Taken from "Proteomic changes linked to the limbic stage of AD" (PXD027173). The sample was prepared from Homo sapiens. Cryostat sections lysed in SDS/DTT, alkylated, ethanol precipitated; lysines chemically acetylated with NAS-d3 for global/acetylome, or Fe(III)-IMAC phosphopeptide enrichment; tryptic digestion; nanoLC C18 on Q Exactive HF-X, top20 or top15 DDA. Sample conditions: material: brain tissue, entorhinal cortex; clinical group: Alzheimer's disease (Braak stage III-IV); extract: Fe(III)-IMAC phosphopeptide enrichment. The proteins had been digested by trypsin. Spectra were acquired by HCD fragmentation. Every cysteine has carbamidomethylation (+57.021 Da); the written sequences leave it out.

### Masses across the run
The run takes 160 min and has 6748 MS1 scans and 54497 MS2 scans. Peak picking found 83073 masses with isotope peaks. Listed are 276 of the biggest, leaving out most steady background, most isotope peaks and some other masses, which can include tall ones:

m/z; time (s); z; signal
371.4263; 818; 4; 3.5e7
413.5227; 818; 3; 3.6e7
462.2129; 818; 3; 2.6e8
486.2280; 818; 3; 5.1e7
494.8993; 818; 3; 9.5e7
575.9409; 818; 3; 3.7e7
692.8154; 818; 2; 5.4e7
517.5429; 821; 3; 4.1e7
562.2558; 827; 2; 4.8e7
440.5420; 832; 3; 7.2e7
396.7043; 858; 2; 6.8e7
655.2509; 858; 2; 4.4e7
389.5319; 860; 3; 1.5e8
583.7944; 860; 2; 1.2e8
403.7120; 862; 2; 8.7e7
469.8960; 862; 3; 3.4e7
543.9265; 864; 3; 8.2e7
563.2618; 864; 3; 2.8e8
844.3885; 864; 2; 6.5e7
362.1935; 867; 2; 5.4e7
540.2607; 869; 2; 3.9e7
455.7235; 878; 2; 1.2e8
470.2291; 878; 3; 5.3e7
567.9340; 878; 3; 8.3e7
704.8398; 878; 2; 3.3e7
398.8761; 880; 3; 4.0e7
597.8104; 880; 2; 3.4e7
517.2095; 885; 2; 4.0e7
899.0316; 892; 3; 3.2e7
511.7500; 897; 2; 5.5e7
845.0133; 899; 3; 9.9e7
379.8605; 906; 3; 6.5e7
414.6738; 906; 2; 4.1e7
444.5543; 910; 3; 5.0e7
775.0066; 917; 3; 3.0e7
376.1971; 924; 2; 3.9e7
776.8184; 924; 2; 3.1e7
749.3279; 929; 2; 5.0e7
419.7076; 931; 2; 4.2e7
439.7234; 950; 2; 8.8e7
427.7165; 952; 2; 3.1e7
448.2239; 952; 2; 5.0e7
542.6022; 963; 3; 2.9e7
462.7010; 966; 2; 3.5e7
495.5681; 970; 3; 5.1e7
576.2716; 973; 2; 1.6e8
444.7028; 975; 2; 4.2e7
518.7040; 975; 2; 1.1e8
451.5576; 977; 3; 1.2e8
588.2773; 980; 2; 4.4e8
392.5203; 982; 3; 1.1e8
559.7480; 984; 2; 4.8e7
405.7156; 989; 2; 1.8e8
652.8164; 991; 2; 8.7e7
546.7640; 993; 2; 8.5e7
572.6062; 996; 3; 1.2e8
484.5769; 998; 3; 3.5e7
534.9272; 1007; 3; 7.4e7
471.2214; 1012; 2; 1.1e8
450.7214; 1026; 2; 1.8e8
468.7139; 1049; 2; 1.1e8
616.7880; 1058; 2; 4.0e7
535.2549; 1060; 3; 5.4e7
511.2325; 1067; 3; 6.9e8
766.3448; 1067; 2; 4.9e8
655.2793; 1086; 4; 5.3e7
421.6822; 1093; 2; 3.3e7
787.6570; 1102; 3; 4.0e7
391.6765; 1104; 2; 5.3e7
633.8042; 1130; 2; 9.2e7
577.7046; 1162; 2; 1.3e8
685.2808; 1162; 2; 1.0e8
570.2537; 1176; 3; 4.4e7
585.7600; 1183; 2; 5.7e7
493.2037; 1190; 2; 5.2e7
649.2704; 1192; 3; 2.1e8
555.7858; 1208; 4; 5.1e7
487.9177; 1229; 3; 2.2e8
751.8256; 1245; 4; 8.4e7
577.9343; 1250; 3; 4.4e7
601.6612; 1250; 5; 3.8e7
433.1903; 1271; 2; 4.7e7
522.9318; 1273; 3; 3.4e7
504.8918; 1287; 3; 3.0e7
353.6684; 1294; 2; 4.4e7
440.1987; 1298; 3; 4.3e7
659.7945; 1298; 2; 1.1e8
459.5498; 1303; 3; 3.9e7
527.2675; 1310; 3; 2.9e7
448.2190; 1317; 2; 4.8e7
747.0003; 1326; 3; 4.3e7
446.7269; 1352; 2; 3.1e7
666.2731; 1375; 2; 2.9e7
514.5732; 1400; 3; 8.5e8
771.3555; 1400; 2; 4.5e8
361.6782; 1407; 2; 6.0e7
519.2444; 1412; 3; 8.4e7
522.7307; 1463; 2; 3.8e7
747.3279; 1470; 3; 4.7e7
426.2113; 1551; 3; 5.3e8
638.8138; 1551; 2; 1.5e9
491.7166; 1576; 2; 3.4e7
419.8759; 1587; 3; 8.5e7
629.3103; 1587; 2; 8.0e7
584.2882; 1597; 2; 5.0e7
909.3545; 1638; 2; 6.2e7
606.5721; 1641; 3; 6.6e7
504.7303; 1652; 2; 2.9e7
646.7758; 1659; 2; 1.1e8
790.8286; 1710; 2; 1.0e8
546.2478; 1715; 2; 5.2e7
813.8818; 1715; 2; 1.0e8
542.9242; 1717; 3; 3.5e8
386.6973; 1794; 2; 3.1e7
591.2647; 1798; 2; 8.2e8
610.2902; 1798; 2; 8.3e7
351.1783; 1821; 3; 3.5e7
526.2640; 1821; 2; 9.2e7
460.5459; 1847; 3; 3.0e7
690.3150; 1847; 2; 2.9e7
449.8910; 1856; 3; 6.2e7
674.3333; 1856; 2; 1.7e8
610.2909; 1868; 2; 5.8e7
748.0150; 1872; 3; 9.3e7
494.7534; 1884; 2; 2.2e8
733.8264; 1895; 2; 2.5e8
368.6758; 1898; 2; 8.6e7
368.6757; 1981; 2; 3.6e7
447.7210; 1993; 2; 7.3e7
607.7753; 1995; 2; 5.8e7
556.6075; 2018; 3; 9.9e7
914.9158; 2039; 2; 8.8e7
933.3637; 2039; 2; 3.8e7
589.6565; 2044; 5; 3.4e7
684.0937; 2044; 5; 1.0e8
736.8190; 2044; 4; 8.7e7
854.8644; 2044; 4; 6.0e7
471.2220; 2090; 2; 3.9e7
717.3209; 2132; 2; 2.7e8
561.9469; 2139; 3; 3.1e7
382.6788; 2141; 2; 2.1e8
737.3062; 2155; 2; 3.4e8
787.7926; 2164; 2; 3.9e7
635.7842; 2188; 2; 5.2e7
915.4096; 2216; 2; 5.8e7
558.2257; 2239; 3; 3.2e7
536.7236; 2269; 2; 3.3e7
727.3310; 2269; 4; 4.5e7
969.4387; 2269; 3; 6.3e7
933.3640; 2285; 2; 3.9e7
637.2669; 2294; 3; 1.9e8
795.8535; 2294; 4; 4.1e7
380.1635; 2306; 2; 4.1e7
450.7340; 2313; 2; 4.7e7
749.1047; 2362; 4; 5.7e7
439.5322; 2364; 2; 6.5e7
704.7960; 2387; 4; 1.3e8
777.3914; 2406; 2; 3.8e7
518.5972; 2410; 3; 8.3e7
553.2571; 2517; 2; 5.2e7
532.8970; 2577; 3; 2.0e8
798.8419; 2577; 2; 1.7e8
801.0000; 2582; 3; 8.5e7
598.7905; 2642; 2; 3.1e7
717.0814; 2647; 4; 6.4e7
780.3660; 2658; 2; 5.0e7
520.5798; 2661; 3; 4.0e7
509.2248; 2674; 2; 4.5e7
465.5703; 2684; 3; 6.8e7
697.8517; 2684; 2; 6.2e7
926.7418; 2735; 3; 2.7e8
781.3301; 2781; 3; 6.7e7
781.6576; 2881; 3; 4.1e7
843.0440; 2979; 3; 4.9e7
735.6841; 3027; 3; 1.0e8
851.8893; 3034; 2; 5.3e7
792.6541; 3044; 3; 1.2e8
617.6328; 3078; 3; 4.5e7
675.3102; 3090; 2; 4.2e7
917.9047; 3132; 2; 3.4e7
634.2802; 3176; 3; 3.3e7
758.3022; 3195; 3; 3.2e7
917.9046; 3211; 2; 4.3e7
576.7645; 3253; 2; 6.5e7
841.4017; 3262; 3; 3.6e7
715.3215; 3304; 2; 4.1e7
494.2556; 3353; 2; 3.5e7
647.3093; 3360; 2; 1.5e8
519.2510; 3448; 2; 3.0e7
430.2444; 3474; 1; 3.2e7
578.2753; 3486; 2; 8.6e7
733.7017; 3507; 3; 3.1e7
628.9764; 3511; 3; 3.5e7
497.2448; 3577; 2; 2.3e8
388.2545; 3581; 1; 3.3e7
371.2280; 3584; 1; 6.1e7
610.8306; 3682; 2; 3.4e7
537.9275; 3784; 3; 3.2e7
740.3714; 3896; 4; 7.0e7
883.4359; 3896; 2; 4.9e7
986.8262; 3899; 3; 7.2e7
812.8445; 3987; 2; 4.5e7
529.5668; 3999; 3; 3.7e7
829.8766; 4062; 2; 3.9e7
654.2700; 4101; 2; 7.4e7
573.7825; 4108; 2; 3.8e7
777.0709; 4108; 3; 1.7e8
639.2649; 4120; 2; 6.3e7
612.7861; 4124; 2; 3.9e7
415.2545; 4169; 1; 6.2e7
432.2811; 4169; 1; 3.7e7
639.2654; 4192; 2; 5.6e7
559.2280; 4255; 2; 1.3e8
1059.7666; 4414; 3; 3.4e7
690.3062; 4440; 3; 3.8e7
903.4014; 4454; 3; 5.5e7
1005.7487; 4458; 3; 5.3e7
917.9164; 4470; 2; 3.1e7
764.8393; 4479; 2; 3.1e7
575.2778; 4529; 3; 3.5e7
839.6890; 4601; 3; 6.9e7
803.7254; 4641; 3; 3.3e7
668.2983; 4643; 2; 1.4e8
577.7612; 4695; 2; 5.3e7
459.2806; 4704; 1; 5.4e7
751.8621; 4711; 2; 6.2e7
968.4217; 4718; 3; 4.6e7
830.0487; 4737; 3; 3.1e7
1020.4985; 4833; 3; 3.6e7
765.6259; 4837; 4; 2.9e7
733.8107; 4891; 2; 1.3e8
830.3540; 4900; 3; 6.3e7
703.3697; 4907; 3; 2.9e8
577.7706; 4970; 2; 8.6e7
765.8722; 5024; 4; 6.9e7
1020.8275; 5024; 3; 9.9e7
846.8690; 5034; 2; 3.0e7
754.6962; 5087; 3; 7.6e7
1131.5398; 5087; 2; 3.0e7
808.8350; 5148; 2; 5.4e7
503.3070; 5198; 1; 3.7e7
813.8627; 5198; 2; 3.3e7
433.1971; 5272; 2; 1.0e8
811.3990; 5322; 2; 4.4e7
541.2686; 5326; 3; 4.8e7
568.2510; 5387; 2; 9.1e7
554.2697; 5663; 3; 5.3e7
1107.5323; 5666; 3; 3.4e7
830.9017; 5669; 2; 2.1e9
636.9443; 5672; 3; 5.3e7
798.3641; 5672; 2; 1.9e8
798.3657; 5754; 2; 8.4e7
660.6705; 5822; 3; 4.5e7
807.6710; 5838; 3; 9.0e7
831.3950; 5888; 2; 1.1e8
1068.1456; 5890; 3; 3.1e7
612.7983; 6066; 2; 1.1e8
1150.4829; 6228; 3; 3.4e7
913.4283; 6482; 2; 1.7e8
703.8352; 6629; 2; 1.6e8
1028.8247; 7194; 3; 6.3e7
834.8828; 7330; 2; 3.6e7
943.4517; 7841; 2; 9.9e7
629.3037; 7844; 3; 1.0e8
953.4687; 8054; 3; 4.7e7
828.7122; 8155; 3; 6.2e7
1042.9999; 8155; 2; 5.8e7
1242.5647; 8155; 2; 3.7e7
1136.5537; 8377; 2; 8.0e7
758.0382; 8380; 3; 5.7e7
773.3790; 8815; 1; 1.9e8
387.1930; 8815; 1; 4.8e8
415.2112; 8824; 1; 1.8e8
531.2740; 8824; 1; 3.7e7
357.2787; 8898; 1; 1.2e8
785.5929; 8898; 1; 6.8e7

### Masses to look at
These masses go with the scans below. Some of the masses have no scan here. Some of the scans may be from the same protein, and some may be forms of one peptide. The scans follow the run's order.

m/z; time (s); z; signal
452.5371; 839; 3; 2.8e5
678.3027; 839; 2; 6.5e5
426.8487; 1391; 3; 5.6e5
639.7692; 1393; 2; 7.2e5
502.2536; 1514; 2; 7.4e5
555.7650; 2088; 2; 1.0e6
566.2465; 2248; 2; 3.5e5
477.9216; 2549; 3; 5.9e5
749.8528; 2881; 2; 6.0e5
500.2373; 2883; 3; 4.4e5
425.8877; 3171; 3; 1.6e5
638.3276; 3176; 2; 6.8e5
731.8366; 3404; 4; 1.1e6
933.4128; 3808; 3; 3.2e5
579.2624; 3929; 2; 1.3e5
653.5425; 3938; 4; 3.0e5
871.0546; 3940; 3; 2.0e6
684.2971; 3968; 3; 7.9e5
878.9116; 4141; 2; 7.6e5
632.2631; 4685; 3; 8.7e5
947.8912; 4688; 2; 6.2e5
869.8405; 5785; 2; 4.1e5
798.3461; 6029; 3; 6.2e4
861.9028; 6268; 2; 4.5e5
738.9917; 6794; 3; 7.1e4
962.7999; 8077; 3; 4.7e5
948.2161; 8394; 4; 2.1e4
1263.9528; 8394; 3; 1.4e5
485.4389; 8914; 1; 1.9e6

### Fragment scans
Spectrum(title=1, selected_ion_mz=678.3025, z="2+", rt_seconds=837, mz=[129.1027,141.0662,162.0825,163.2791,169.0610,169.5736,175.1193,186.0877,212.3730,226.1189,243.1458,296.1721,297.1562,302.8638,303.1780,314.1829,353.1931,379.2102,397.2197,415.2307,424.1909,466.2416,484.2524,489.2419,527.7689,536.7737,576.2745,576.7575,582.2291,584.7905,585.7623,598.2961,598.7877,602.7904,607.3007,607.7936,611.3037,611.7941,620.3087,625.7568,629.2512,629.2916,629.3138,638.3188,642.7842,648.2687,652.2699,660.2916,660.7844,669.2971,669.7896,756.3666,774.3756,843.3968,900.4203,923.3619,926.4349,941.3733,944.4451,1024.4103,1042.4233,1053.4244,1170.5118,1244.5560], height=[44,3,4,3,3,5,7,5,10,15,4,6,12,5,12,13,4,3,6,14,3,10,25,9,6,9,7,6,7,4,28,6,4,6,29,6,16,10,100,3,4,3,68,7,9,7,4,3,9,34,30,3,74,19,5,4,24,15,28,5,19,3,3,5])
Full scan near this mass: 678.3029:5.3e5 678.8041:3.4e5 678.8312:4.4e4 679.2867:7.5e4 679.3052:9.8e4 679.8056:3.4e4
Annotated peaks: 169.0610: b2-NH3, 175.1193: y1, 186.0877: b2, 243.1458: internal-NK, 296.1721: b3-H2O, 297.1562: b3-NH3, 303.1780: y3, 314.1829: b3, 397.2197: b4-H2O, 415.2307: b4, 484.2524: b5-H3PO4, 489.2419: y5, 536.7737: y11-H3PO4^2, 576.2745: y6, 576.7575: y11-H2O^2, 582.2291: b5, 585.7623: y11^2, 629.3138: parent-H3PO4^2, 642.7842: y12^2, 660.2916: y7-NH3, 669.2971: parent-H2O^2, 669.7896: parent-NH3^2, 756.3666: y8-H2O, 774.3756: y8, 843.3968: y9-H3PO4, 923.3619: y9-H2O, 941.3733: y9, 944.4451: y10-H3PO4, 1024.4103: y10-H2O, 1042.4233: y10, 1053.4244: b10, 1170.5118: y11
Candidate: ANKTS[Phospho]PTSGEGAR - 0.99

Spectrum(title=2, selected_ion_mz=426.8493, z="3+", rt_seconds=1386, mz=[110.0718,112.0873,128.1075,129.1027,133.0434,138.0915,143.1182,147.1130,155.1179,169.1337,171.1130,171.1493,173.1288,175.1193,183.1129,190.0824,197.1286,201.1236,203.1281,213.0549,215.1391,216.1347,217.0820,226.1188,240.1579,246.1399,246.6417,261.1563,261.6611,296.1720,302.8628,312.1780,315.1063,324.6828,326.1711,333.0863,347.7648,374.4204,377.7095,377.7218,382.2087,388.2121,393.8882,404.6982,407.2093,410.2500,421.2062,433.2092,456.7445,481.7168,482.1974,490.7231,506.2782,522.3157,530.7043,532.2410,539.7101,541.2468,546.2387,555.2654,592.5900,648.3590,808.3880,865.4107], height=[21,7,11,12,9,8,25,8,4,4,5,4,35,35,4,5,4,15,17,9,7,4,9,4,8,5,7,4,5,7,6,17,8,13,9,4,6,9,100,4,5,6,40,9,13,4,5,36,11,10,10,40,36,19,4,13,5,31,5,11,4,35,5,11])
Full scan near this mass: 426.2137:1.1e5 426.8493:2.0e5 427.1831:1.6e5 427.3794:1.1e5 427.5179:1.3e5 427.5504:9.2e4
Annotated peaks: 110.0718: Imm-H, 112.0873: Imm-R-NH3, 133.0434: Imm-C(cam), 173.1288: a2, 175.1193: y1, 183.1129: b2-H2O, 201.1236: b2, 217.0820: internal-TD, 261.6611: y4^2, 296.1720: y5-H3PO4^2, 312.1780: y2, 324.6828: y6-H3PO4^2, 333.0863: internal-DGC, 404.6982: y7-H3PO4^2, 433.2092: y8-H3PO4^2, 482.1974: y8^2, 490.7231: y9-H3PO4^2, 522.3157: y4, 530.7043: y9-H2O^2, 539.7101: y9^2, 541.2468: y10-H3PO4^2, 648.3590: y6-H3PO4, 808.3880: y7-H3PO4, 865.4107: y8-H3PO4
Candidate: VTDGCGS[Phospho]PLHR - 0.99

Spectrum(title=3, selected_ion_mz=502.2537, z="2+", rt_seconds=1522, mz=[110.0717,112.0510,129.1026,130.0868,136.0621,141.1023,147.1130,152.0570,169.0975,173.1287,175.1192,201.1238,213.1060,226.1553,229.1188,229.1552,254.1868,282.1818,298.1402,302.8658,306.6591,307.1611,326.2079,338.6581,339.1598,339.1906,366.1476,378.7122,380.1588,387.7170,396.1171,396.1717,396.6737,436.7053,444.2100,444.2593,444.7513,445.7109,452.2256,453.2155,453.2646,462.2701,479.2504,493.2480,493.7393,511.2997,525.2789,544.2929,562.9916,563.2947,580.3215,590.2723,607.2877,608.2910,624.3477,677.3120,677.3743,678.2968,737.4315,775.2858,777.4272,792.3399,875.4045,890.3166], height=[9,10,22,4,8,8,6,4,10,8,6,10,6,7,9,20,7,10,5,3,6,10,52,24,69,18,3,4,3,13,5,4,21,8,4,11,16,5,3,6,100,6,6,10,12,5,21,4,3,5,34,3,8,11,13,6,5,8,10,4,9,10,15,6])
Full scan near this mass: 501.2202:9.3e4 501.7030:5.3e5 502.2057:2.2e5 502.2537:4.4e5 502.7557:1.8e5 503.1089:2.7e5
Annotated peaks: 110.0717: Imm-H, 129.1026: y1-H2O, 130.0868: y1-NH3, 147.1130: y1, 169.0975: b2-H3PO4, 282.1818: b3-H3PO4, 380.1588: b3, 453.2646: parent-H3PO4^2, 493.2480: parent-H2O^2, 493.7393: parent-NH3^2, 525.2789: y5, 624.3477: y6, 737.4315: y7
Candidate: S[Phospho]VLVPHGSK - 0.99

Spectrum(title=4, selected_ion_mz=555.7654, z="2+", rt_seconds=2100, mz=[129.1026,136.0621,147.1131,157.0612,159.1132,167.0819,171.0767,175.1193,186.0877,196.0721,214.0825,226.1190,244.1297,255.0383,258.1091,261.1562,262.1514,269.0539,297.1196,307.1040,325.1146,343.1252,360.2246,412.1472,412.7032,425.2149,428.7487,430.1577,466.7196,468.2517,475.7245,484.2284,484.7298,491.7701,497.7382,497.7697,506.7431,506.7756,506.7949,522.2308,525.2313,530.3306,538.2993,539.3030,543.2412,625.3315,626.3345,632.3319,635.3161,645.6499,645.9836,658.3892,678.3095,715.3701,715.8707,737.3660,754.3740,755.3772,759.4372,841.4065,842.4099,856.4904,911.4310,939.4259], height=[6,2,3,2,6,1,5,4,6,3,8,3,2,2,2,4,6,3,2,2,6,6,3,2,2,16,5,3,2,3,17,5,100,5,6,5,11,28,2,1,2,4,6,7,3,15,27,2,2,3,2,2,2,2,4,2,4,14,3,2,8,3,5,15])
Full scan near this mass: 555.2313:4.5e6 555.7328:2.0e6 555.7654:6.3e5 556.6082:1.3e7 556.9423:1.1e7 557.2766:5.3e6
Annotated peaks: 129.1026: y1-H2O, 147.1131: y1, 157.0612: b2-H3PO4, 244.1297: y2-NH3, 255.0383: b2, 261.1562: y2, 360.2246: y3, 428.7487: y8^2, 506.7756: parent-H3PO4^2, 530.3306: y5, 658.3892: y6, 759.4372: y7, 856.4904: y8
Candidate: SS[Phospho]PTQGIVNK - 0.60; or S[Phospho]SPTQGIVNK - 0.30
The fragments leave the site open.

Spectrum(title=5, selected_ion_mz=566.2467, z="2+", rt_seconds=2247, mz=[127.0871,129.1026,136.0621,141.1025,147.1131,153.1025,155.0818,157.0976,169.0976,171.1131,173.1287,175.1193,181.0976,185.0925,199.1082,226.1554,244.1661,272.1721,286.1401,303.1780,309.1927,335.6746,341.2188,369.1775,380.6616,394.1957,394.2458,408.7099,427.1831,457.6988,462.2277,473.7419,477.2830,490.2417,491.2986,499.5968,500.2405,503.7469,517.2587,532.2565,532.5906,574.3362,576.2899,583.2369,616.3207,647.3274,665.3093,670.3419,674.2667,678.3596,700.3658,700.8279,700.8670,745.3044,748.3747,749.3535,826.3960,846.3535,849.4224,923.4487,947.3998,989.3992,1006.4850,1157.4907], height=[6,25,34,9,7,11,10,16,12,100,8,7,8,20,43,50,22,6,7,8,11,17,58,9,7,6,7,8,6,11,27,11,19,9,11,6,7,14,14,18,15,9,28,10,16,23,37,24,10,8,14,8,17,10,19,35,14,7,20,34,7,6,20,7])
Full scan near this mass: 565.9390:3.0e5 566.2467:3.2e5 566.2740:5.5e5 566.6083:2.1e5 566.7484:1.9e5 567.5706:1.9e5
Annotated peaks: 157.0976: a2, 175.1193: y1, 185.0925: b2, 286.1401: b3, 303.1780: y2, 369.1775: b4-H2O, 473.7419: y9-H3PO4^2, 517.2587: parent-H3PO4^2, 576.2899: y5-H3PO4, 647.3274: y6-H3PO4, 674.2667: y5, 745.3044: y6, 748.3747: y7-H3PO4, 846.3535: y7, 849.4224: y8-H3PO4, 947.3998: y8
Candidate: SPTTAGFS[Phospho]QR - 0.99

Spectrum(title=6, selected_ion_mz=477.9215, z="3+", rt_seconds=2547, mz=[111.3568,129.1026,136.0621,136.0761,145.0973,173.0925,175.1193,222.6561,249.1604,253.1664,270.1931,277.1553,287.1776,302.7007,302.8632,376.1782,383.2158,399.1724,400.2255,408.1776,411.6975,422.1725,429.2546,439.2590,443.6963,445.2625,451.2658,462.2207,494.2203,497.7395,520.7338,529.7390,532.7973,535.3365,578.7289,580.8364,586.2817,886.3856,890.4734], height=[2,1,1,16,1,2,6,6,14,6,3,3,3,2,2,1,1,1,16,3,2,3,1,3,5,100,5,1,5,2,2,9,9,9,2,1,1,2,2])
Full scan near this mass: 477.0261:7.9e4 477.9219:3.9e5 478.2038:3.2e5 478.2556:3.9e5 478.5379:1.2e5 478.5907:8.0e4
Annotated peaks: 175.1193: y1, 222.6561: y3^2, 253.1664: b2-NH3, 270.1931: b2, 287.1776: y4^2, 400.2255: y6^2, 445.2625: parent-H3PO4^3, 532.7973: y9-H3PO4^2, 535.3365: b5-H3PO4, 890.4734: b8-H3PO4
Candidate: LRPVS[Phospho]PEEIRR - 0.99

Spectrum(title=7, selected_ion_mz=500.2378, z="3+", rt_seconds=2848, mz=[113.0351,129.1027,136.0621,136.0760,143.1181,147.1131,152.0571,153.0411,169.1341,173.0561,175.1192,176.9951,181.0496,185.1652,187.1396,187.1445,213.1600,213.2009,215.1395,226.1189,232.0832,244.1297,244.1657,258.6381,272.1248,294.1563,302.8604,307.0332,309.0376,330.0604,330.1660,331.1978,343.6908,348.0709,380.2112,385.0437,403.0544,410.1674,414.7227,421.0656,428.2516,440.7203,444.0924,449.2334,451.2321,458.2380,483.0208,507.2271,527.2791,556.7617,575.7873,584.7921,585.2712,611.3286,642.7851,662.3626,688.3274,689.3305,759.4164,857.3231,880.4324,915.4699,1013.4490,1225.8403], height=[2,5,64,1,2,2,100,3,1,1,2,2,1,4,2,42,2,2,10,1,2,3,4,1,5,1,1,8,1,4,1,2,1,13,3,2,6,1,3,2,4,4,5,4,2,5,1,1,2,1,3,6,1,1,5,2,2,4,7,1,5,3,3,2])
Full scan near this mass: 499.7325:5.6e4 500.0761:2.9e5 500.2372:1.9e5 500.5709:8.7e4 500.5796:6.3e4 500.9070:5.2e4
Annotated peaks: 129.1027: y1-H2O, 147.1131: y1, 187.1445: a2, 215.1395: b2, 244.1657: y2, 272.1248: internal-N[Deamidated]GV, 330.1660: b3, 331.1978: y3, 380.2112: y7^2, 414.7227: y8-H2O^2, 428.2516: y4, 458.2380: y9-H3PO4^2, 507.2271: y9^2, 556.7617: y10^2, 585.2712: y11^2, 642.7851: y12^2, 662.3626: y6, 759.4164: y7, 915.4699: y9-H3PO4, 1013.4490: y9
Candidate: TLN[Deamidated]GVS[Phospho]SPPHPSPK - 0.90

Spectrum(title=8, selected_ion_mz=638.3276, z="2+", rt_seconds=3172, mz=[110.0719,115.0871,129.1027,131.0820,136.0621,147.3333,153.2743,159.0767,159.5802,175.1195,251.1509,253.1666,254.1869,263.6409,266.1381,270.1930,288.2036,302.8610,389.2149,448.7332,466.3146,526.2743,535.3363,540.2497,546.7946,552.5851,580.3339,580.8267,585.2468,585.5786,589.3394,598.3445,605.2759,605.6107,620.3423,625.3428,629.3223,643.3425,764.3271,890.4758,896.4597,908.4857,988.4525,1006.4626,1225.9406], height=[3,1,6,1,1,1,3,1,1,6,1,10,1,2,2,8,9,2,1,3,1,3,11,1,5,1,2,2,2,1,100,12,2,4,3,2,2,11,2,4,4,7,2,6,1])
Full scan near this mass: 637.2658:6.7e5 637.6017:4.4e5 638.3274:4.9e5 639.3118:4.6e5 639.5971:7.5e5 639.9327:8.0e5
Annotated peaks: 175.1195: y1, 253.1666: b2-NH3, 270.1930: b2, 288.2036: y2, 466.3146: b4, 535.3363: b5-H3PO4, 589.3394: parent-H3PO4^2, 629.3223: parent-H2O^2, 643.3425: y5, 890.4758: b8-H3PO4, 908.4857: y8-H3PO4, 988.4525: b8, 1006.4626: y8
Candidate: LRPVS[Phospho]PEEIR - 0.99

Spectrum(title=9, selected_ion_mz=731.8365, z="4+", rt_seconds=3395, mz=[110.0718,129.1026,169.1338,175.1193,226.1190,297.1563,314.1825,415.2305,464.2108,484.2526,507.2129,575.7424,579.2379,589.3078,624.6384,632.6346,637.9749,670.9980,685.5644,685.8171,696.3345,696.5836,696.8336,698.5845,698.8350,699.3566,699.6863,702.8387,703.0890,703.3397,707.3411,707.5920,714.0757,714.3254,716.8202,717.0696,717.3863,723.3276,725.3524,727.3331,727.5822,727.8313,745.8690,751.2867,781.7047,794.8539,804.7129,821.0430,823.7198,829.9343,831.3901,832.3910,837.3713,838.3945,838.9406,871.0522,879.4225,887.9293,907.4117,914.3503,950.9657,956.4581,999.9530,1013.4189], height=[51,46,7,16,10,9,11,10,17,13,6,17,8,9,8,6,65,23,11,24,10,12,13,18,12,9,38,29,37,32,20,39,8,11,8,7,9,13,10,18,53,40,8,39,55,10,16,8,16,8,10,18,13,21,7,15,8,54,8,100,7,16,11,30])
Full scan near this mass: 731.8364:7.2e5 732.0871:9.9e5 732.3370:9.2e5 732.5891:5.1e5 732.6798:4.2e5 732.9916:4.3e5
Against scan 1, this peptide measures about 1568.73 Da heavier. The peaks in common include that scan's b3, b4 and y1.
Annotated peaks: 110.0718: Imm-H, 175.1193: y1, 297.1563: b3-NH3, 314.1825: b3, 415.2305: b4, 464.2108: y4, 484.2526: b5-H3PO4, 507.2129: y9^2, 575.7424: y10^2, 579.2379: y5, 624.6384: y18^3, 637.9749: b19^3, 670.9980: b20^3, 685.5644: y26^4, 685.8171: y26^4 13C, 707.3411: parent-H3PO4^4, 707.5920: parent-H3PO4^4 13C, 714.0757: y27^4, 714.3254: y27^4 13C, 725.3524: b21^3, 727.3331: parent-H2O^4, 727.5822: parent-NH3^4, 727.8313: parent-NH3^4 13C, 751.2867: y7, 781.7047: y23^3, 821.0430: b24^3, 831.3901: b17^2, 837.3713: y24^3, 838.9406: b18-H3PO4^2, 871.0522: y25^3, 879.4225: b18-NH3^2, 887.9293: b18^2, 914.3503: y8, 956.4581: b19^2, 1013.4189: y9
Candidate: ANKTS[Phospho]PTSGEGARPGGIIHVYGDDSSDR - 0.75; or ANKTSPTS[Phospho]GEGARPGGIIHVYGDDSSDR - 0.10; or ANKTSPT[Phospho]SGEGARPGGIIHVYGDDSSDR - 0.05
The fragments leave the site open.

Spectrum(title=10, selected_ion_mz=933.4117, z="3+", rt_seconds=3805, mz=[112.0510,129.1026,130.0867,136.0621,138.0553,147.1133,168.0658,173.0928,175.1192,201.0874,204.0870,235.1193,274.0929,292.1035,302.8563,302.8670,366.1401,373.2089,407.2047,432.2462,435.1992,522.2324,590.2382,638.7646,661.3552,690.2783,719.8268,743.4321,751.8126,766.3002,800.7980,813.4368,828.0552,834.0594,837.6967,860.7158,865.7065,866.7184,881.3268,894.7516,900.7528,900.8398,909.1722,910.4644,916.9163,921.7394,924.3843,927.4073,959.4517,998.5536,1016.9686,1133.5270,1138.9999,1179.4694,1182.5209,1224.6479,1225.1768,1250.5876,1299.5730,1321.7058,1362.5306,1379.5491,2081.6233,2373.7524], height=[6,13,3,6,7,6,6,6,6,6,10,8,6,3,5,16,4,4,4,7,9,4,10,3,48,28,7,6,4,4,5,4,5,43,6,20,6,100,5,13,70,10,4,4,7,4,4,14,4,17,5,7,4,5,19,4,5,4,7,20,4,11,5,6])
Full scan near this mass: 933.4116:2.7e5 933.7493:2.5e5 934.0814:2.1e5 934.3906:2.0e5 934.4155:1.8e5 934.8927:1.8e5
Annotated peaks: 129.1026: y1-H2O, 130.0867: y1-NH3, 147.1133: y1, 173.0928: a2, 201.0874: b2, 235.1193: internal-PH, 407.2047: a4, 432.2462: y4, 435.1992: b4, 522.2324: b5, 661.3552: y13^2, 690.2783: b13-H3PO4^2, 743.4321: y7, 766.3002: b7, 813.4368: y8-NH3, 866.7184: y24^3, 881.3268: b8, 900.7528: parent-H3PO4^3, 900.8398: b16^2, 910.4644: y18-H3PO4^2, 927.4073: parent-H2O^3, 959.4517: y18^2, 998.5536: y10, 1016.9686: y19^2, 1133.5270: y22-H3PO4^2, 1138.9999: y21^2, 1182.5209: y22^2, 1224.6479: y12, 1250.5876: y24-H3PO4^2, 1299.5730: y24^2, 1321.7058: y13, 1379.5491: b13-H3PO4
Candidate: AEPHSEDDSRDAS[Phospho]PPEPASPTIGLDK - 0.85; or AEPHSEDDS[Phospho]RDASPPEPASPTIGLDK - 0.05
The fragments leave the site open.

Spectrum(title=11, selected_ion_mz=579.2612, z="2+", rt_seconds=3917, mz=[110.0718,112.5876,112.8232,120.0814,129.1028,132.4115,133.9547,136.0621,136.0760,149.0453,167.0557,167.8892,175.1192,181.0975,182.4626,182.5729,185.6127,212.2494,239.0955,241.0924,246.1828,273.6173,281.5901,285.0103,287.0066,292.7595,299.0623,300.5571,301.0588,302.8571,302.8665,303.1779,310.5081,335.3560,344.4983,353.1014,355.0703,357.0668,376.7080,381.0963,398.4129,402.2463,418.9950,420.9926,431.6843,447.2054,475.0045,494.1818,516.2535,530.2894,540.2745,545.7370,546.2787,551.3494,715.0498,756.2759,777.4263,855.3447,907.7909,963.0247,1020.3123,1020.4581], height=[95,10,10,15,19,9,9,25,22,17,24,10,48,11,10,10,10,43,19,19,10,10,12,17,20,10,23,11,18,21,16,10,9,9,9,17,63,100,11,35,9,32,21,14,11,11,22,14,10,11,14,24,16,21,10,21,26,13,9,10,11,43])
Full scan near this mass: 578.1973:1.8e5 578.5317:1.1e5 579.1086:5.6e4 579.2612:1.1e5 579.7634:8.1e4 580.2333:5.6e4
Annotated peaks: 110.0718: Imm-H, 120.0814: Imm-F, 136.0760: Imm-Y, 175.1192: y1, 303.1779: y2, 353.1014: a2, 381.0963: b2, 402.2463: y3, 494.1818: b3, 756.2759: b5, 777.4263: y6, 855.3447: b6, 1020.4581: y7
Candidate: HY[Phospho]LFDVQR - 0.99

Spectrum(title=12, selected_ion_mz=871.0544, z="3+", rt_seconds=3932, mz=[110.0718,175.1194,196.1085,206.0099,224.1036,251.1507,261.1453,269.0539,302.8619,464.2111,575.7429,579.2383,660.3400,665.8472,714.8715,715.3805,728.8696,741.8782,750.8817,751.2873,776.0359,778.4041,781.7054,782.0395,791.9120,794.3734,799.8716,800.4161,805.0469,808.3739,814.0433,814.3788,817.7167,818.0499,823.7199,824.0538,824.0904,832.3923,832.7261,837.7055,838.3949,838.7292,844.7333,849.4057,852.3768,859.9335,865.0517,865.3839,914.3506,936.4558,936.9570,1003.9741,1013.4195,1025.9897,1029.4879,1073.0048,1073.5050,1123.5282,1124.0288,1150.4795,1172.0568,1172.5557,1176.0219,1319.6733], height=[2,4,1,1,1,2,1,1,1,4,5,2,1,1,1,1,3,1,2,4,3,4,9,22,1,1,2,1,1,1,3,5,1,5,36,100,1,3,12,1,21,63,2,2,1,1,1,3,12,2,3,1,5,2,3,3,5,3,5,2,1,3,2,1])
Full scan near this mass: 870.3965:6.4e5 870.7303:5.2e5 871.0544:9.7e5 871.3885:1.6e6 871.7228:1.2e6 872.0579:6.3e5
Annotated peaks: 110.0718: Imm-H, 175.1194: y1, 269.0539: b2, 464.2111: y4, 575.7429: y10^2, 579.2383: y5, 750.8817: b16-H3PO4^2, 751.2873: y7, 781.7054: y23^3, 782.0395: y23^3 13C, 794.3734: y15^2, 799.8716: b16^2, 800.4161: b17-H3PO4^2, 838.3949: parent-H3PO4^3, 838.7292: parent-H3PO4^3 13C, 849.4057: b17^2, 865.0517: parent-H2O^3, 865.3839: parent-NH3^3, 914.3506: y8, 936.4558: y18^2, 936.9570: y18^2 13C, 1013.4195: y9, 1029.4879: y20^2, 1073.0048: y21^2, 1073.5050: y21^2 13C, 1123.5282: y22^2, 1124.0288: y22^2 13C, 1150.4795: y10, 1172.0568: y23^2, 1172.5557: y23^2 13C
Candidate: TS[Phospho]PTSGEGARPGGIIHVYGDDSSDR - 0.85; or T[Phospho]SPTSGEGARPGGIIHVYGDDSSDR - 0.15
The fragments leave the site open.

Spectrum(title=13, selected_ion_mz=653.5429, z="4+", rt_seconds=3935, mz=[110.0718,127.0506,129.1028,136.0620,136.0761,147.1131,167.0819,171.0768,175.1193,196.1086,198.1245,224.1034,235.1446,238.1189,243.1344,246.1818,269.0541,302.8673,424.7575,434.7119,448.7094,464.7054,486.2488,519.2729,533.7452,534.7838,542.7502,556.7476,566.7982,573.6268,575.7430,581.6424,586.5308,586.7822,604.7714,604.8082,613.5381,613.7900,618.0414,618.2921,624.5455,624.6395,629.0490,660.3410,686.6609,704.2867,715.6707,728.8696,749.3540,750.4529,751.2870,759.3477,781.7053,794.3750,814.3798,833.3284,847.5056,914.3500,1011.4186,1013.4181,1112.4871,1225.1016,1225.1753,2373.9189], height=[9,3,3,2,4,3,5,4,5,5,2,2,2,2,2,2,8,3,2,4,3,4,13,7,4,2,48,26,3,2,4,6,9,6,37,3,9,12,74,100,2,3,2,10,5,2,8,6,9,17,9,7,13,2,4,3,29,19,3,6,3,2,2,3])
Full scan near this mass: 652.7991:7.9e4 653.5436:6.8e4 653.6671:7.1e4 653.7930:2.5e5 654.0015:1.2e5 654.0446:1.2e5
Same neutral mass as scan 12, at another charge and at about the same time. Recurring here: scan 12's b2, y1, y7, y8, y9, y10^2, y15^2 and y23^3.
Annotated peaks: 110.0718: Imm-H, 136.0761: Imm-Y, 171.0768: b2-H3PO4, 175.1193: y1, 269.0541: b2, 575.7430: y10^2, 586.5308: y23^4, 586.7822: y23^4 13C, 624.6395: y18^3, 629.0490: parent-H3PO4^4, 686.6609: y20^3, 715.6707: y21^3, 749.3540: y22^3, 751.2870: y7, 781.7053: y23^3, 794.3750: y15^2, 914.3500: y8, 1013.4181: y9
Candidate: TS[Phospho]PTSGEGARPGGIIHVYGDDSSDR - 0.80; or T[Phospho]SPTSGEGARPGGIIHVYGDDSSDR - 0.05
The fragments leave the site open.

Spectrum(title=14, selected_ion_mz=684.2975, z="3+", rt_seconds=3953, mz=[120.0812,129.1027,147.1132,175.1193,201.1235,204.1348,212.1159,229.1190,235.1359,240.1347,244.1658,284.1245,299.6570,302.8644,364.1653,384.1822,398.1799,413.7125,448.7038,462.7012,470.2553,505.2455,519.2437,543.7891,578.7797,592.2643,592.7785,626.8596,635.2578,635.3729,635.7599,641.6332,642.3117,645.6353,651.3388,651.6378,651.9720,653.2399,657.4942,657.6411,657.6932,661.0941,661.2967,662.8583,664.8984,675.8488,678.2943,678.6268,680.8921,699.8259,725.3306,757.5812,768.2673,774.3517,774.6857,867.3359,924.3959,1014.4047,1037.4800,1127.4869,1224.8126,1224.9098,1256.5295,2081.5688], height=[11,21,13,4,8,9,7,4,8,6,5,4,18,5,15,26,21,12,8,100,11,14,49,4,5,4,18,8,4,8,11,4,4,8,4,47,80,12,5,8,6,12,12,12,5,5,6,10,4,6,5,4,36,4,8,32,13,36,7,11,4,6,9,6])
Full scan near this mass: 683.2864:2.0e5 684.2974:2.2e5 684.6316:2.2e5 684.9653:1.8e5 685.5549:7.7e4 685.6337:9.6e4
Annotated peaks: 120.0812: Imm-F, 129.1027: y1-H2O, 147.1132: y1, 201.1235: internal-EV-CO, 204.1348: y2, 229.1190: internal-EV, 235.1359: b4-H3PO4^2, 284.1245: b4^2, 299.6570: b5-H3PO4^2, 364.1653: y3, 398.1799: b6^2, 413.7125: b7-H3PO4^2, 462.7012: b7^2, 470.2553: b8-H3PO4^2, 519.2437: b8^2, 543.7891: b9-H3PO4^2, 592.7785: b9^2, 642.3117: b10^2, 651.6378: parent-H3PO4^3, 651.9720: parent-H3PO4^3 13C, 653.2399: y5, 678.6268: parent-NH3^3, 699.8259: b11^2, 768.2673: y6, 867.3359: y7, 924.3959: b7, 1014.4047: y8, 1037.4800: b8, 1127.4869: y9, 1256.5295: y10
Candidate: RRSS[Phospho]EVEIFVDCECGK - 0.60; or RRS[Phospho]SEVEIFVDCECGK - 0.35
The fragments leave the site open.

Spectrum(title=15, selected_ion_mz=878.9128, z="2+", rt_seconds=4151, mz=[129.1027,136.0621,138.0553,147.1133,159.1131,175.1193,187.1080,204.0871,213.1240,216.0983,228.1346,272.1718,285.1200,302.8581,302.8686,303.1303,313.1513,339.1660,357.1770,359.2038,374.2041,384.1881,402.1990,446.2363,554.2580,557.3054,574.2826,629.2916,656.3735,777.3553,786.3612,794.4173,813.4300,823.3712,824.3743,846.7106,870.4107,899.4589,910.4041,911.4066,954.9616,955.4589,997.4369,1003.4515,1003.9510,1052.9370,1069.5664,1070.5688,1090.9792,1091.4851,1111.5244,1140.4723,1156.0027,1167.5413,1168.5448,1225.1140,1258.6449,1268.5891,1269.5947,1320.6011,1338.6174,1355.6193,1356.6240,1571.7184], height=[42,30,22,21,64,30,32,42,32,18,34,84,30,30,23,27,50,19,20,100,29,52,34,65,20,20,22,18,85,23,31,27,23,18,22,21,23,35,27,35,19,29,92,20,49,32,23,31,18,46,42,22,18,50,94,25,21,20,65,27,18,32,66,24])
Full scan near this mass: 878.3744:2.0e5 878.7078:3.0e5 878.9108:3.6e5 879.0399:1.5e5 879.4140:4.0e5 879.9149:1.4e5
Annotated peaks: 159.1131: a2, 175.1193: y1, 187.1080: b2, 216.0983: internal-SGA, 272.1718: y2, 303.1303: internal-SGAS, 313.1513: b4-H2O, 359.2038: y3, 374.2041: a5, 384.1881: b5-H2O, 402.1990: b5, 446.2363: y4, 629.2916: b8-H2O, 656.3735: y6, 823.3712: y7, 899.4589: y9-H3PO4, 910.4041: y8, 997.4369: y9, 1069.5664: y11-H3PO4, 1167.5413: y11, 1268.5891: y12, 1355.6193: y13
Candidate: SVSGASTGLSSS[Phospho]PLSSPR - 0.95

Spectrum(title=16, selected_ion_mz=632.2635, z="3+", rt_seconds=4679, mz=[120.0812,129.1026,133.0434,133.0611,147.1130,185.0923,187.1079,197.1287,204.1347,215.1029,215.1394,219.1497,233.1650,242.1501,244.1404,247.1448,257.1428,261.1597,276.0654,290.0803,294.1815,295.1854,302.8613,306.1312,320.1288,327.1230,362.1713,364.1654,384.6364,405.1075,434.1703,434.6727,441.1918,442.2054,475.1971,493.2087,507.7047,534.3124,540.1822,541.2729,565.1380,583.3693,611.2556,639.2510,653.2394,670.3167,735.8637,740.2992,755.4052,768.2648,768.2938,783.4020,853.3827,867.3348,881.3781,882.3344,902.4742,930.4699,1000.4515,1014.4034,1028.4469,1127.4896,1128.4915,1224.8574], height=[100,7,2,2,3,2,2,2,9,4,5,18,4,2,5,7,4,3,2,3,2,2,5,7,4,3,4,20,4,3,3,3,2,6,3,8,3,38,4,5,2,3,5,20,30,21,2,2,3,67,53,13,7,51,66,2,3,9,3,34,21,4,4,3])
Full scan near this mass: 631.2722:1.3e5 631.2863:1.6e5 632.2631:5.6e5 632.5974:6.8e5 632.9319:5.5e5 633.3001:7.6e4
Annotated peaks: 120.0812: Imm-F, 129.1026: y1-H2O, 133.0434: Imm-C(cam), 147.1130: y1, 187.1079: y2-NH3, 204.1347: y2, 215.1029: internal-VD, 219.1497: internal-FV-CO, 233.1650: internal-IF-CO, 244.1404: b2, 247.1448: internal-FV, 261.1597: internal-IF, 276.0654: internal-DC, 290.0803: internal-CE, 320.1288: b5^2, 327.1230: y5^2, 362.1713: internal-FVD, 364.1654: y3, 384.6364: y6^2, 405.1075: internal-DCE, 434.1703: y7^2, 434.6727: y7^2 13C, 441.1918: b7^2, 442.2054: b4-H3PO4, 475.1971: y4-H2O, 493.2087: y4, 507.7047: y8^2, 540.1822: b4, 541.2729: b5-H3PO4, 565.1380: internal-DCEC, 611.2556: a5, 639.2510: b5, 653.2394: y5, 670.3167: b6-H3PO4, 740.2992: a6, 768.2648: y6, 768.2938: b6, 783.4020: b7-H3PO4, 853.3827: a7, 867.3348: y7, 881.3781: b7, 930.4699: b8-H3PO4, 1000.4515: a8, 1014.4034: y8, 1028.4469: b8, 1127.4896: y9, 1128.4915: y9 13C
Candidate: RSS[Phospho]EVEIFVDCECGK - 0.90; or RS[Phospho]SEVEIFVDCECGK - 0.10
The fragments leave the site open.

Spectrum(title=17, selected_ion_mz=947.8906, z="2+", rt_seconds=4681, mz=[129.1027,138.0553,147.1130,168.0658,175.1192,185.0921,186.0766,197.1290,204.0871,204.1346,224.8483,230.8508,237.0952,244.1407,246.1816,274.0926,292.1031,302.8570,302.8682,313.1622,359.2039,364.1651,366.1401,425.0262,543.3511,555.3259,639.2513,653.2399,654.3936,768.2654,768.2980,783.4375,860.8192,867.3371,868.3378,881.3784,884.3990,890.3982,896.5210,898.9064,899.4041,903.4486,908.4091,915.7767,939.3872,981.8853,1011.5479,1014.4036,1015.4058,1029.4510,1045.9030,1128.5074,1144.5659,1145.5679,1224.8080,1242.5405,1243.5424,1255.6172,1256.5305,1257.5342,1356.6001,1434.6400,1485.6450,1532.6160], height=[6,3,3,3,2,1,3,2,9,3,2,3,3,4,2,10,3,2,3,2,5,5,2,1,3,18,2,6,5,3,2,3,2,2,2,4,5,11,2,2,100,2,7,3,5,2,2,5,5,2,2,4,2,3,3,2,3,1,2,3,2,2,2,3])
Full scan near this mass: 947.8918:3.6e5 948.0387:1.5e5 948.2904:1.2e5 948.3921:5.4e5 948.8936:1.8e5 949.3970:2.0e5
Same neutral mass as scan 16, at another charge and at about the same time. Shared peaks include scan 16's b7, y1, y2, y3, y5, y6, y7 and y8.
Annotated peaks: 129.1027: y1-H2O, 147.1130: y1, 204.1346: y2, 244.1407: b2, 313.1622: b3-H3PO4, 364.1651: y3, 639.2513: b5, 653.2399: y5, 768.2654: y6, 768.2980: b6, 867.3371: y7, 868.3378: y7 13C, 881.3784: b7, 898.9064: parent-H3PO4^2, 1014.4036: y8, 1015.4058: y8 13C, 1144.5659: b10-H3PO4, 1242.5405: b10, 1243.5424: b10 13C, 1256.5305: y10, 1257.5342: y10 13C
Candidate: RSS[Phospho]EVEIFVDCECGK - 0.95; or RS[Phospho]SEVEIFVDCECGK - 0.05
The fragments leave the site open.

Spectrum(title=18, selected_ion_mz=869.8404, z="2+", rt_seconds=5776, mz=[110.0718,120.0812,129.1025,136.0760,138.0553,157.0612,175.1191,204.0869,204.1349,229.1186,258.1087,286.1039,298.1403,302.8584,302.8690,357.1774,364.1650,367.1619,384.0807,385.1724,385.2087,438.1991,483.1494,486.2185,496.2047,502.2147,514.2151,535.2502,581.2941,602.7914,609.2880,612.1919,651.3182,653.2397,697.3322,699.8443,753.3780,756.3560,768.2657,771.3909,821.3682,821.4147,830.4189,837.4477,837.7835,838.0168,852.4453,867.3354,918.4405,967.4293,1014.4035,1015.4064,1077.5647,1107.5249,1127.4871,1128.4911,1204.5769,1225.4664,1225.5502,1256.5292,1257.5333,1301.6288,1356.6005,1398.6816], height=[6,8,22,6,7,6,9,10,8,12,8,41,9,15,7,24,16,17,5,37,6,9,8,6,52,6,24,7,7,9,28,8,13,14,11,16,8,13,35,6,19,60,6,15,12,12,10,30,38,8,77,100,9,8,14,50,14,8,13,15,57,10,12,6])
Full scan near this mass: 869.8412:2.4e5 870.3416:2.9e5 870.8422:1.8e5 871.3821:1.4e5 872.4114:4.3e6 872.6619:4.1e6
Against scan 17, the neutral mass is about 156.10 Da lighter. Shared peaks include that scan's y2, y3, y5, y6, y7, y8 and y10. Shifted by that mass: scan 17's b5 to 483.1494 (b4 here), b6 to 612.1919 (b5 here).
Annotated peaks: 120.0812: Imm-F, 129.1025: y1-H2O, 157.0612: b2-H3PO4, 204.1349: y2, 286.1039: b3-H3PO4, 364.1650: y3, 384.0807: b3, 385.1724: b4-H3PO4, 483.1494: b4, 514.2151: b5-H3PO4, 612.1919: b5, 653.2397: y5, 768.2657: y6, 867.3354: y7, 1014.4035: y8, 1127.4871: y9, 1256.5292: y10
Candidate: S[Phospho]SEVEIFVDCECGK - 0.55; or SS[Phospho]EVEIFVDCECGK - 0.45
The fragments leave the site open.

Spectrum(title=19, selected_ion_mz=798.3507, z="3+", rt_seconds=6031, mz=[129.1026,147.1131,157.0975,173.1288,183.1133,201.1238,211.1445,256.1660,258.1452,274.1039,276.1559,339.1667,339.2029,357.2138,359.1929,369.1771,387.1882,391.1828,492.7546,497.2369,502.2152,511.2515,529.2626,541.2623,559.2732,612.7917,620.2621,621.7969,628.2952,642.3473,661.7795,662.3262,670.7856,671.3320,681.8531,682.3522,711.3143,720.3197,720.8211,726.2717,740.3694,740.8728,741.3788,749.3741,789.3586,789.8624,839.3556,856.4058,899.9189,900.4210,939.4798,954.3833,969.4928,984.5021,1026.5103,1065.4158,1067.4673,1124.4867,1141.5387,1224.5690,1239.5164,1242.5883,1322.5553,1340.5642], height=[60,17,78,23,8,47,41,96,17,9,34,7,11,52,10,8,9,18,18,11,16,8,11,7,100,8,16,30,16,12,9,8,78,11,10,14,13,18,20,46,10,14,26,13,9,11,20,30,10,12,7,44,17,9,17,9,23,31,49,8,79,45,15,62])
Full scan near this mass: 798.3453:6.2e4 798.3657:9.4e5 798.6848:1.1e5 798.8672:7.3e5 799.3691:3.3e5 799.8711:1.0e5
Annotated peaks: 339.1667: b4-H3PO4, 492.7546: y11^2, 497.2369: b6-H3PO4, 681.8531: y15^2, 682.3522: y15^2 13C, 899.9189: y19^2, 900.4210: y19^2 13C, 984.5021: y11
Candidate: AS[Phospho]PTGTPGTT[Phospho]PPPSPGGGVGGAAWR - 0.20; or ASPTGT[Phospho]PGTT[Phospho]PPPSPGGGVGGAAWR - 0.15
The fragments leave the site open.

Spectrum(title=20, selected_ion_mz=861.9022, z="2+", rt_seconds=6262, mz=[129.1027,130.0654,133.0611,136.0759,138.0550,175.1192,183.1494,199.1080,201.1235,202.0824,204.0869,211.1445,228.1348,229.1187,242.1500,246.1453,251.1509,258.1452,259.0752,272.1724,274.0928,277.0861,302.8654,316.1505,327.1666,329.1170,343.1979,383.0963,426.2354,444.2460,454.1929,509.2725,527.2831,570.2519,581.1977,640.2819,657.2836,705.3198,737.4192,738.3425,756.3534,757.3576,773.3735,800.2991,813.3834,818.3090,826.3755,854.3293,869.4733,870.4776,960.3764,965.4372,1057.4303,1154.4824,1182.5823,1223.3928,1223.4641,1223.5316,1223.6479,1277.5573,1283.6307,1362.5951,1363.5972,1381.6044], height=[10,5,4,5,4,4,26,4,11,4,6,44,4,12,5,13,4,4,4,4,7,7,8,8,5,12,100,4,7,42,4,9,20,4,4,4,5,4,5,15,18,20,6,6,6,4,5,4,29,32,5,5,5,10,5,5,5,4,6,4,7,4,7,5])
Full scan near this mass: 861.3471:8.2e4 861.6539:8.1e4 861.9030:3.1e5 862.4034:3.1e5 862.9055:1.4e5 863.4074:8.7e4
Annotated peaks: 133.0611: y1, 202.0824: b2, 228.1348: y2-H2O, 229.1187: y2-NH3, 242.1500: internal-AAV, 246.1453: y2, 327.1666: internal-PSAA, 343.1979: y3, 383.0963: b3, 426.2354: y4-H2O, 444.2460: y4, 527.2831: internal-PSAAVT, 570.2519: b6-H3PO4, 581.1977: b5, 657.2836: b7-H3PO4, 756.3534: b8-H3PO4, 854.3293: b8, 869.4733: y9, 1362.5951: b14-H2O, 1363.5972: b14-H2O 13C
Candidate: SNT[Phospho]PTSSVPSAAVTPLN - 0.90; or S[Phospho]NTPTSSVPSAAVTPLN - 0.05
The fragments leave the site open.

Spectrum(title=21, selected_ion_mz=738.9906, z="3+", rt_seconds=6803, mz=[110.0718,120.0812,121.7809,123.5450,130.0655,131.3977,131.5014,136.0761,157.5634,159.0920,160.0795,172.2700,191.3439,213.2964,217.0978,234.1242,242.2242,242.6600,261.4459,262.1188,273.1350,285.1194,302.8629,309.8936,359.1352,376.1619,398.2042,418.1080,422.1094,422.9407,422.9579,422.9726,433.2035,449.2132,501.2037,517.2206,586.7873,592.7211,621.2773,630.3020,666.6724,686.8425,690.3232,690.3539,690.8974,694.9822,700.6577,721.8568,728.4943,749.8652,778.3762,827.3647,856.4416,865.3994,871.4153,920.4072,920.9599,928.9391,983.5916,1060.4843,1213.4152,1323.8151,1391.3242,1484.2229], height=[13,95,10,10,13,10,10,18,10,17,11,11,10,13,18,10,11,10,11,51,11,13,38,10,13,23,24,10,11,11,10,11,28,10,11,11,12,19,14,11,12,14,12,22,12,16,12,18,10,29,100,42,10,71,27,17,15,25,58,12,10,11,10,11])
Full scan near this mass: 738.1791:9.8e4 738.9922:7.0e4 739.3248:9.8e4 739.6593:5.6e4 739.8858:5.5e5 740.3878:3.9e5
Annotated peaks: 110.0718: Imm-H, 120.0812: Imm-F, 159.0920: Imm-W, 234.1242: a2, 262.1188: b2, 359.1352: b3-NH3, 376.1619: b3, 433.2035: y8^2, 586.7873: y11^2, 621.2773: y6, 630.3020: y12^2, 686.8425: y13^2, 749.8652: y15-H3PO4^2, 778.3762: y16-H3PO4^2, 827.3647: y16^2, 865.3994: y8, 871.4153: y17-H3PO4^2, 920.4072: y17^2
Candidate: FNNWGGS[Phospho]LSLGHPFGATGCR - 0.90

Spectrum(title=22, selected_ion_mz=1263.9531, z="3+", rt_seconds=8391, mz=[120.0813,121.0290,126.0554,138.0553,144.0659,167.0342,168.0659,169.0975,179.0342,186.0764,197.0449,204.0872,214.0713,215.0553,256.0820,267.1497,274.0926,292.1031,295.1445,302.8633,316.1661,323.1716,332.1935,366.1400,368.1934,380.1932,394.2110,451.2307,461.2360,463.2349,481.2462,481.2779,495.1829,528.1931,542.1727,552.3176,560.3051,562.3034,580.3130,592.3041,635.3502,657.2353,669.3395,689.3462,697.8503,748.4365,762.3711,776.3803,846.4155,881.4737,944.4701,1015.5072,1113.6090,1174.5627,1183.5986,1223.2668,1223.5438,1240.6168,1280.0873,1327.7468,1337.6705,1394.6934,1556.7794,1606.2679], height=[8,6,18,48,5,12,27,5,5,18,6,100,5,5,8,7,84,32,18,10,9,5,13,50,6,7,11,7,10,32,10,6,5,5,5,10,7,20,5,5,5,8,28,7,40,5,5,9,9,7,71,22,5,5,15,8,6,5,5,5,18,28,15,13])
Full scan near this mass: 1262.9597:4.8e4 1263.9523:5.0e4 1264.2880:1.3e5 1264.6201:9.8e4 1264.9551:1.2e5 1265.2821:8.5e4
Annotated peaks: 120.0813: Imm-F, 169.0975: internal-PA, 267.1497: a2, 295.1445: b2, 323.1716: internal-PGPA, 332.1935: y3, 368.1934: internal-VPGN, 394.2110: b3, 461.2360: y4, 463.2349: b4-H2O, 481.2462: b4, 481.2779: internal-PGNVL, 495.1829: internal-VLDS[Phospho], 552.3176: a5, 560.3051: y5, 562.3034: b5-H2O, 580.3130: b5, 592.3041: y12^2, 669.3395: y14^2, 689.3462: y6, 697.8503: y15^2, 762.3711: y16^2, 776.3803: y7, 846.4155: y18^2, 944.4701: y9, 1015.5072: y10, 1113.6090: b11-H2O, 1183.5986: y12, 1240.6168: y13, 1327.7468: b13-H2O, 1337.6705: y14, 1394.6934: y15, 1556.7794: y33-H3PO4^2
Candidate: FFVSVPGNVLATLN[Deamidated]GSVLDS[Phospho]PAEGPGPAAPASEVEGQK - 0.65; or FFVSVPGNVLATLNGSVLDS[Phospho]PAEGPGPAAPASEVEGQK with an M+1 precursor - 0.15
The extra dalton could be deamidation or an isotope peak.

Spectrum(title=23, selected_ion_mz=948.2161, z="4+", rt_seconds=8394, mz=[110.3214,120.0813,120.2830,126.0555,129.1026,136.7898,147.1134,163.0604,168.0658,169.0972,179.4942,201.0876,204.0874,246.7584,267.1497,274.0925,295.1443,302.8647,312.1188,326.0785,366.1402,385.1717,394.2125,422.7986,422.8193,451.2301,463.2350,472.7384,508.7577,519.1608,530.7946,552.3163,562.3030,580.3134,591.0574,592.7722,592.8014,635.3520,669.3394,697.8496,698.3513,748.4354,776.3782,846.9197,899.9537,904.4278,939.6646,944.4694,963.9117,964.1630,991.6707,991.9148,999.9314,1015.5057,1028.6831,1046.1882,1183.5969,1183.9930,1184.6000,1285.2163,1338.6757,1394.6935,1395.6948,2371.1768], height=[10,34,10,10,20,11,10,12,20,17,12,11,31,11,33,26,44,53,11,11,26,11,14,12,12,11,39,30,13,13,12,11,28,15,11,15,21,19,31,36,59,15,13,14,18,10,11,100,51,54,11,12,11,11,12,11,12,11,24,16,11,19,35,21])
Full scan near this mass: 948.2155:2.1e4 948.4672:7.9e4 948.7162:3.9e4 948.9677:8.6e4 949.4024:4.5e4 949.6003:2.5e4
Annotated peaks: 120.0813: Imm-F, 129.1026: y1-H2O, 147.1134: y1, 267.1497: a2, 295.1443: b2, 385.1717: internal-PASE, 394.2125: b3, 463.2350: b4-H2O, 472.7384: y9^2, 552.3163: a5, 562.3030: b5-H2O, 580.3134: b5, 669.3394: y14^2, 697.8496: y15^2, 698.3513: y15^2 13C, 776.3782: y7, 944.4694: y9, 1015.5057: y10, 1183.5969: y12, 1184.6000: y12 13C, 1394.6935: y15, 1395.6948: y15 13C
Candidate: FFVSVPGNVLATLNGSVLDS[Phospho]PAEGPGPAAPASEVEGQK with an M+1 precursor - 0.35; or FFVSVPGNVLAT[Phospho]LN[Deamidated]GSVLDSPAEGPGPAAPASEVEGQK - 0.25; or FFVSVPGNVLAT[Phospho]LNGSVLDSPAEGPGPAAPASEVEGQK with an M+1 precursor - 0.15; or FFVSVPGNVLATLNGS[Phospho]VLDSPAEGPGPAAPASEVEGQK with an M+1 precursor - 0.15

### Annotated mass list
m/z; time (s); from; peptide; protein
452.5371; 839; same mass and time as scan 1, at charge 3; ANKTS[Phospho]PTSGEGAR; MAPK8IP3
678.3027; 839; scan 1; ANKTS[Phospho]PTSGEGAR; MAPK8IP3
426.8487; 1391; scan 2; VTDGCGS[Phospho]PLHR; SAMD14
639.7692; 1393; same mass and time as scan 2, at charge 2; VTDGCGS[Phospho]PLHR; SAMD14
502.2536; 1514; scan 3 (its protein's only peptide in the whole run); S[Phospho]VLVPHGSK; GBE1 (rests on one peptide)
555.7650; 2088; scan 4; SS[Phospho]PTQGIVNK (site uncertain); MAPK8IP3
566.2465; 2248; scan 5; SPTTAGFS[Phospho]QR; MAPK8IP3
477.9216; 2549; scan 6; LRPVS[Phospho]PEEIRR; SPIRE1
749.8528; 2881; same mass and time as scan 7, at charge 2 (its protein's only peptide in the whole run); TLN[Deamidated]GVS[Phospho]SPPHPSPK; PPP1R12C (rests on one peptide)
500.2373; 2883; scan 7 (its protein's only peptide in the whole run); TLN[Deamidated]GVS[Phospho]SPPHPSPK; PPP1R12C (rests on one peptide)
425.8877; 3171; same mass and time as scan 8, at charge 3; LRPVS[Phospho]PEEIR; SPIRE1
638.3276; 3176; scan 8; LRPVS[Phospho]PEEIR; SPIRE1
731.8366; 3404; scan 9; ANKTS[Phospho]PTSGEGARPGGIIHVYGDDSSDR (site uncertain); MAPK8IP3
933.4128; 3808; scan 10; AEPHSEDDSRDAS[Phospho]PPEPASPTIGLDK (site uncertain); SAMD14
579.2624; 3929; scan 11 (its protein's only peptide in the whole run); HY[Phospho]LFDVQR; ATP5PB (rests on one peptide)
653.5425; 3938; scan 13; TS[Phospho]PTSGEGARPGGIIHVYGDDSSDR (site uncertain); MAPK8IP3
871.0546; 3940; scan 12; TS[Phospho]PTSGEGARPGGIIHVYGDDSSDR (site uncertain); MAPK8IP3
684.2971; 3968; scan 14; RRSS[Phospho]EVEIFVDCECGK (site uncertain); TPH2
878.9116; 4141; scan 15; SVSGASTGLSSS[Phospho]PLSSPR; BRSK1
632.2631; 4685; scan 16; RSS[Phospho]EVEIFVDCECGK (site uncertain); TPH2
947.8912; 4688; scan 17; RSS[Phospho]EVEIFVDCECGK (site uncertain); TPH2
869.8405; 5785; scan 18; S[Phospho]SEVEIFVDCECGK (site uncertain); TPH2
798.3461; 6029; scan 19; AS[Phospho]PTGTPGTT[Phospho]PPPSPGGGVGGAAWR (only a guess); BRSK1, if the peptide is right
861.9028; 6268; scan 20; SNT[Phospho]PTSSVPSAAVTPLN (site uncertain); MAPK8IP3
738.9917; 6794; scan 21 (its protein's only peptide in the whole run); FNNWGGS[Phospho]LSLGHPFGATGCR; HADHB (rests on one peptide)
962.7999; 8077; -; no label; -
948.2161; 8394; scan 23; FFVSVPGNVLATLNGSVLDS[Phospho]PAEGPGPAAPASEVEGQK with an M+1 precursor (modification uncertain); MAPK8IP3
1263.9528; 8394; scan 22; FFVSVPGNVLATLN[Deamidated]GSVLDS[Phospho]PAEGPGPAAPASEVEGQK (uncertain); MAPK8IP3, if the peptide is right
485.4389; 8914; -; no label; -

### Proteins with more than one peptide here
- Scans 1, 4, 5, 9, 12, 13, 20 and 23: 7 peptides of C-Jun-amino-terminal kinase-interacting protein 3 (MAPK8IP3, Q9UPT6). These scans cover residues 273-289, 364-373, 602-611, 1187-1214 and 1241-1278 of its 1336 residues. Scan 22 may belong here too.
- Scans 2 and 10: 2 peptides of Sterile alpha motif domain-containing protein 14 (SAMD14, Q8IZD0). These scans cover residues 71-81 and 161-186 of its 417 residues.
- Scans 6 and 8: 2 peptides of Protein spire homolog 1 (SPIRE1, Q08AE8). These scans cover residues 383-393 of its 756 residues.
- Scans 14, 16, 17 and 18: 3 peptides of Tryptophan 5-hydroxylase 2 (TPH2, Q8IWU9). These scans cover residues 101-116 of its 490 residues.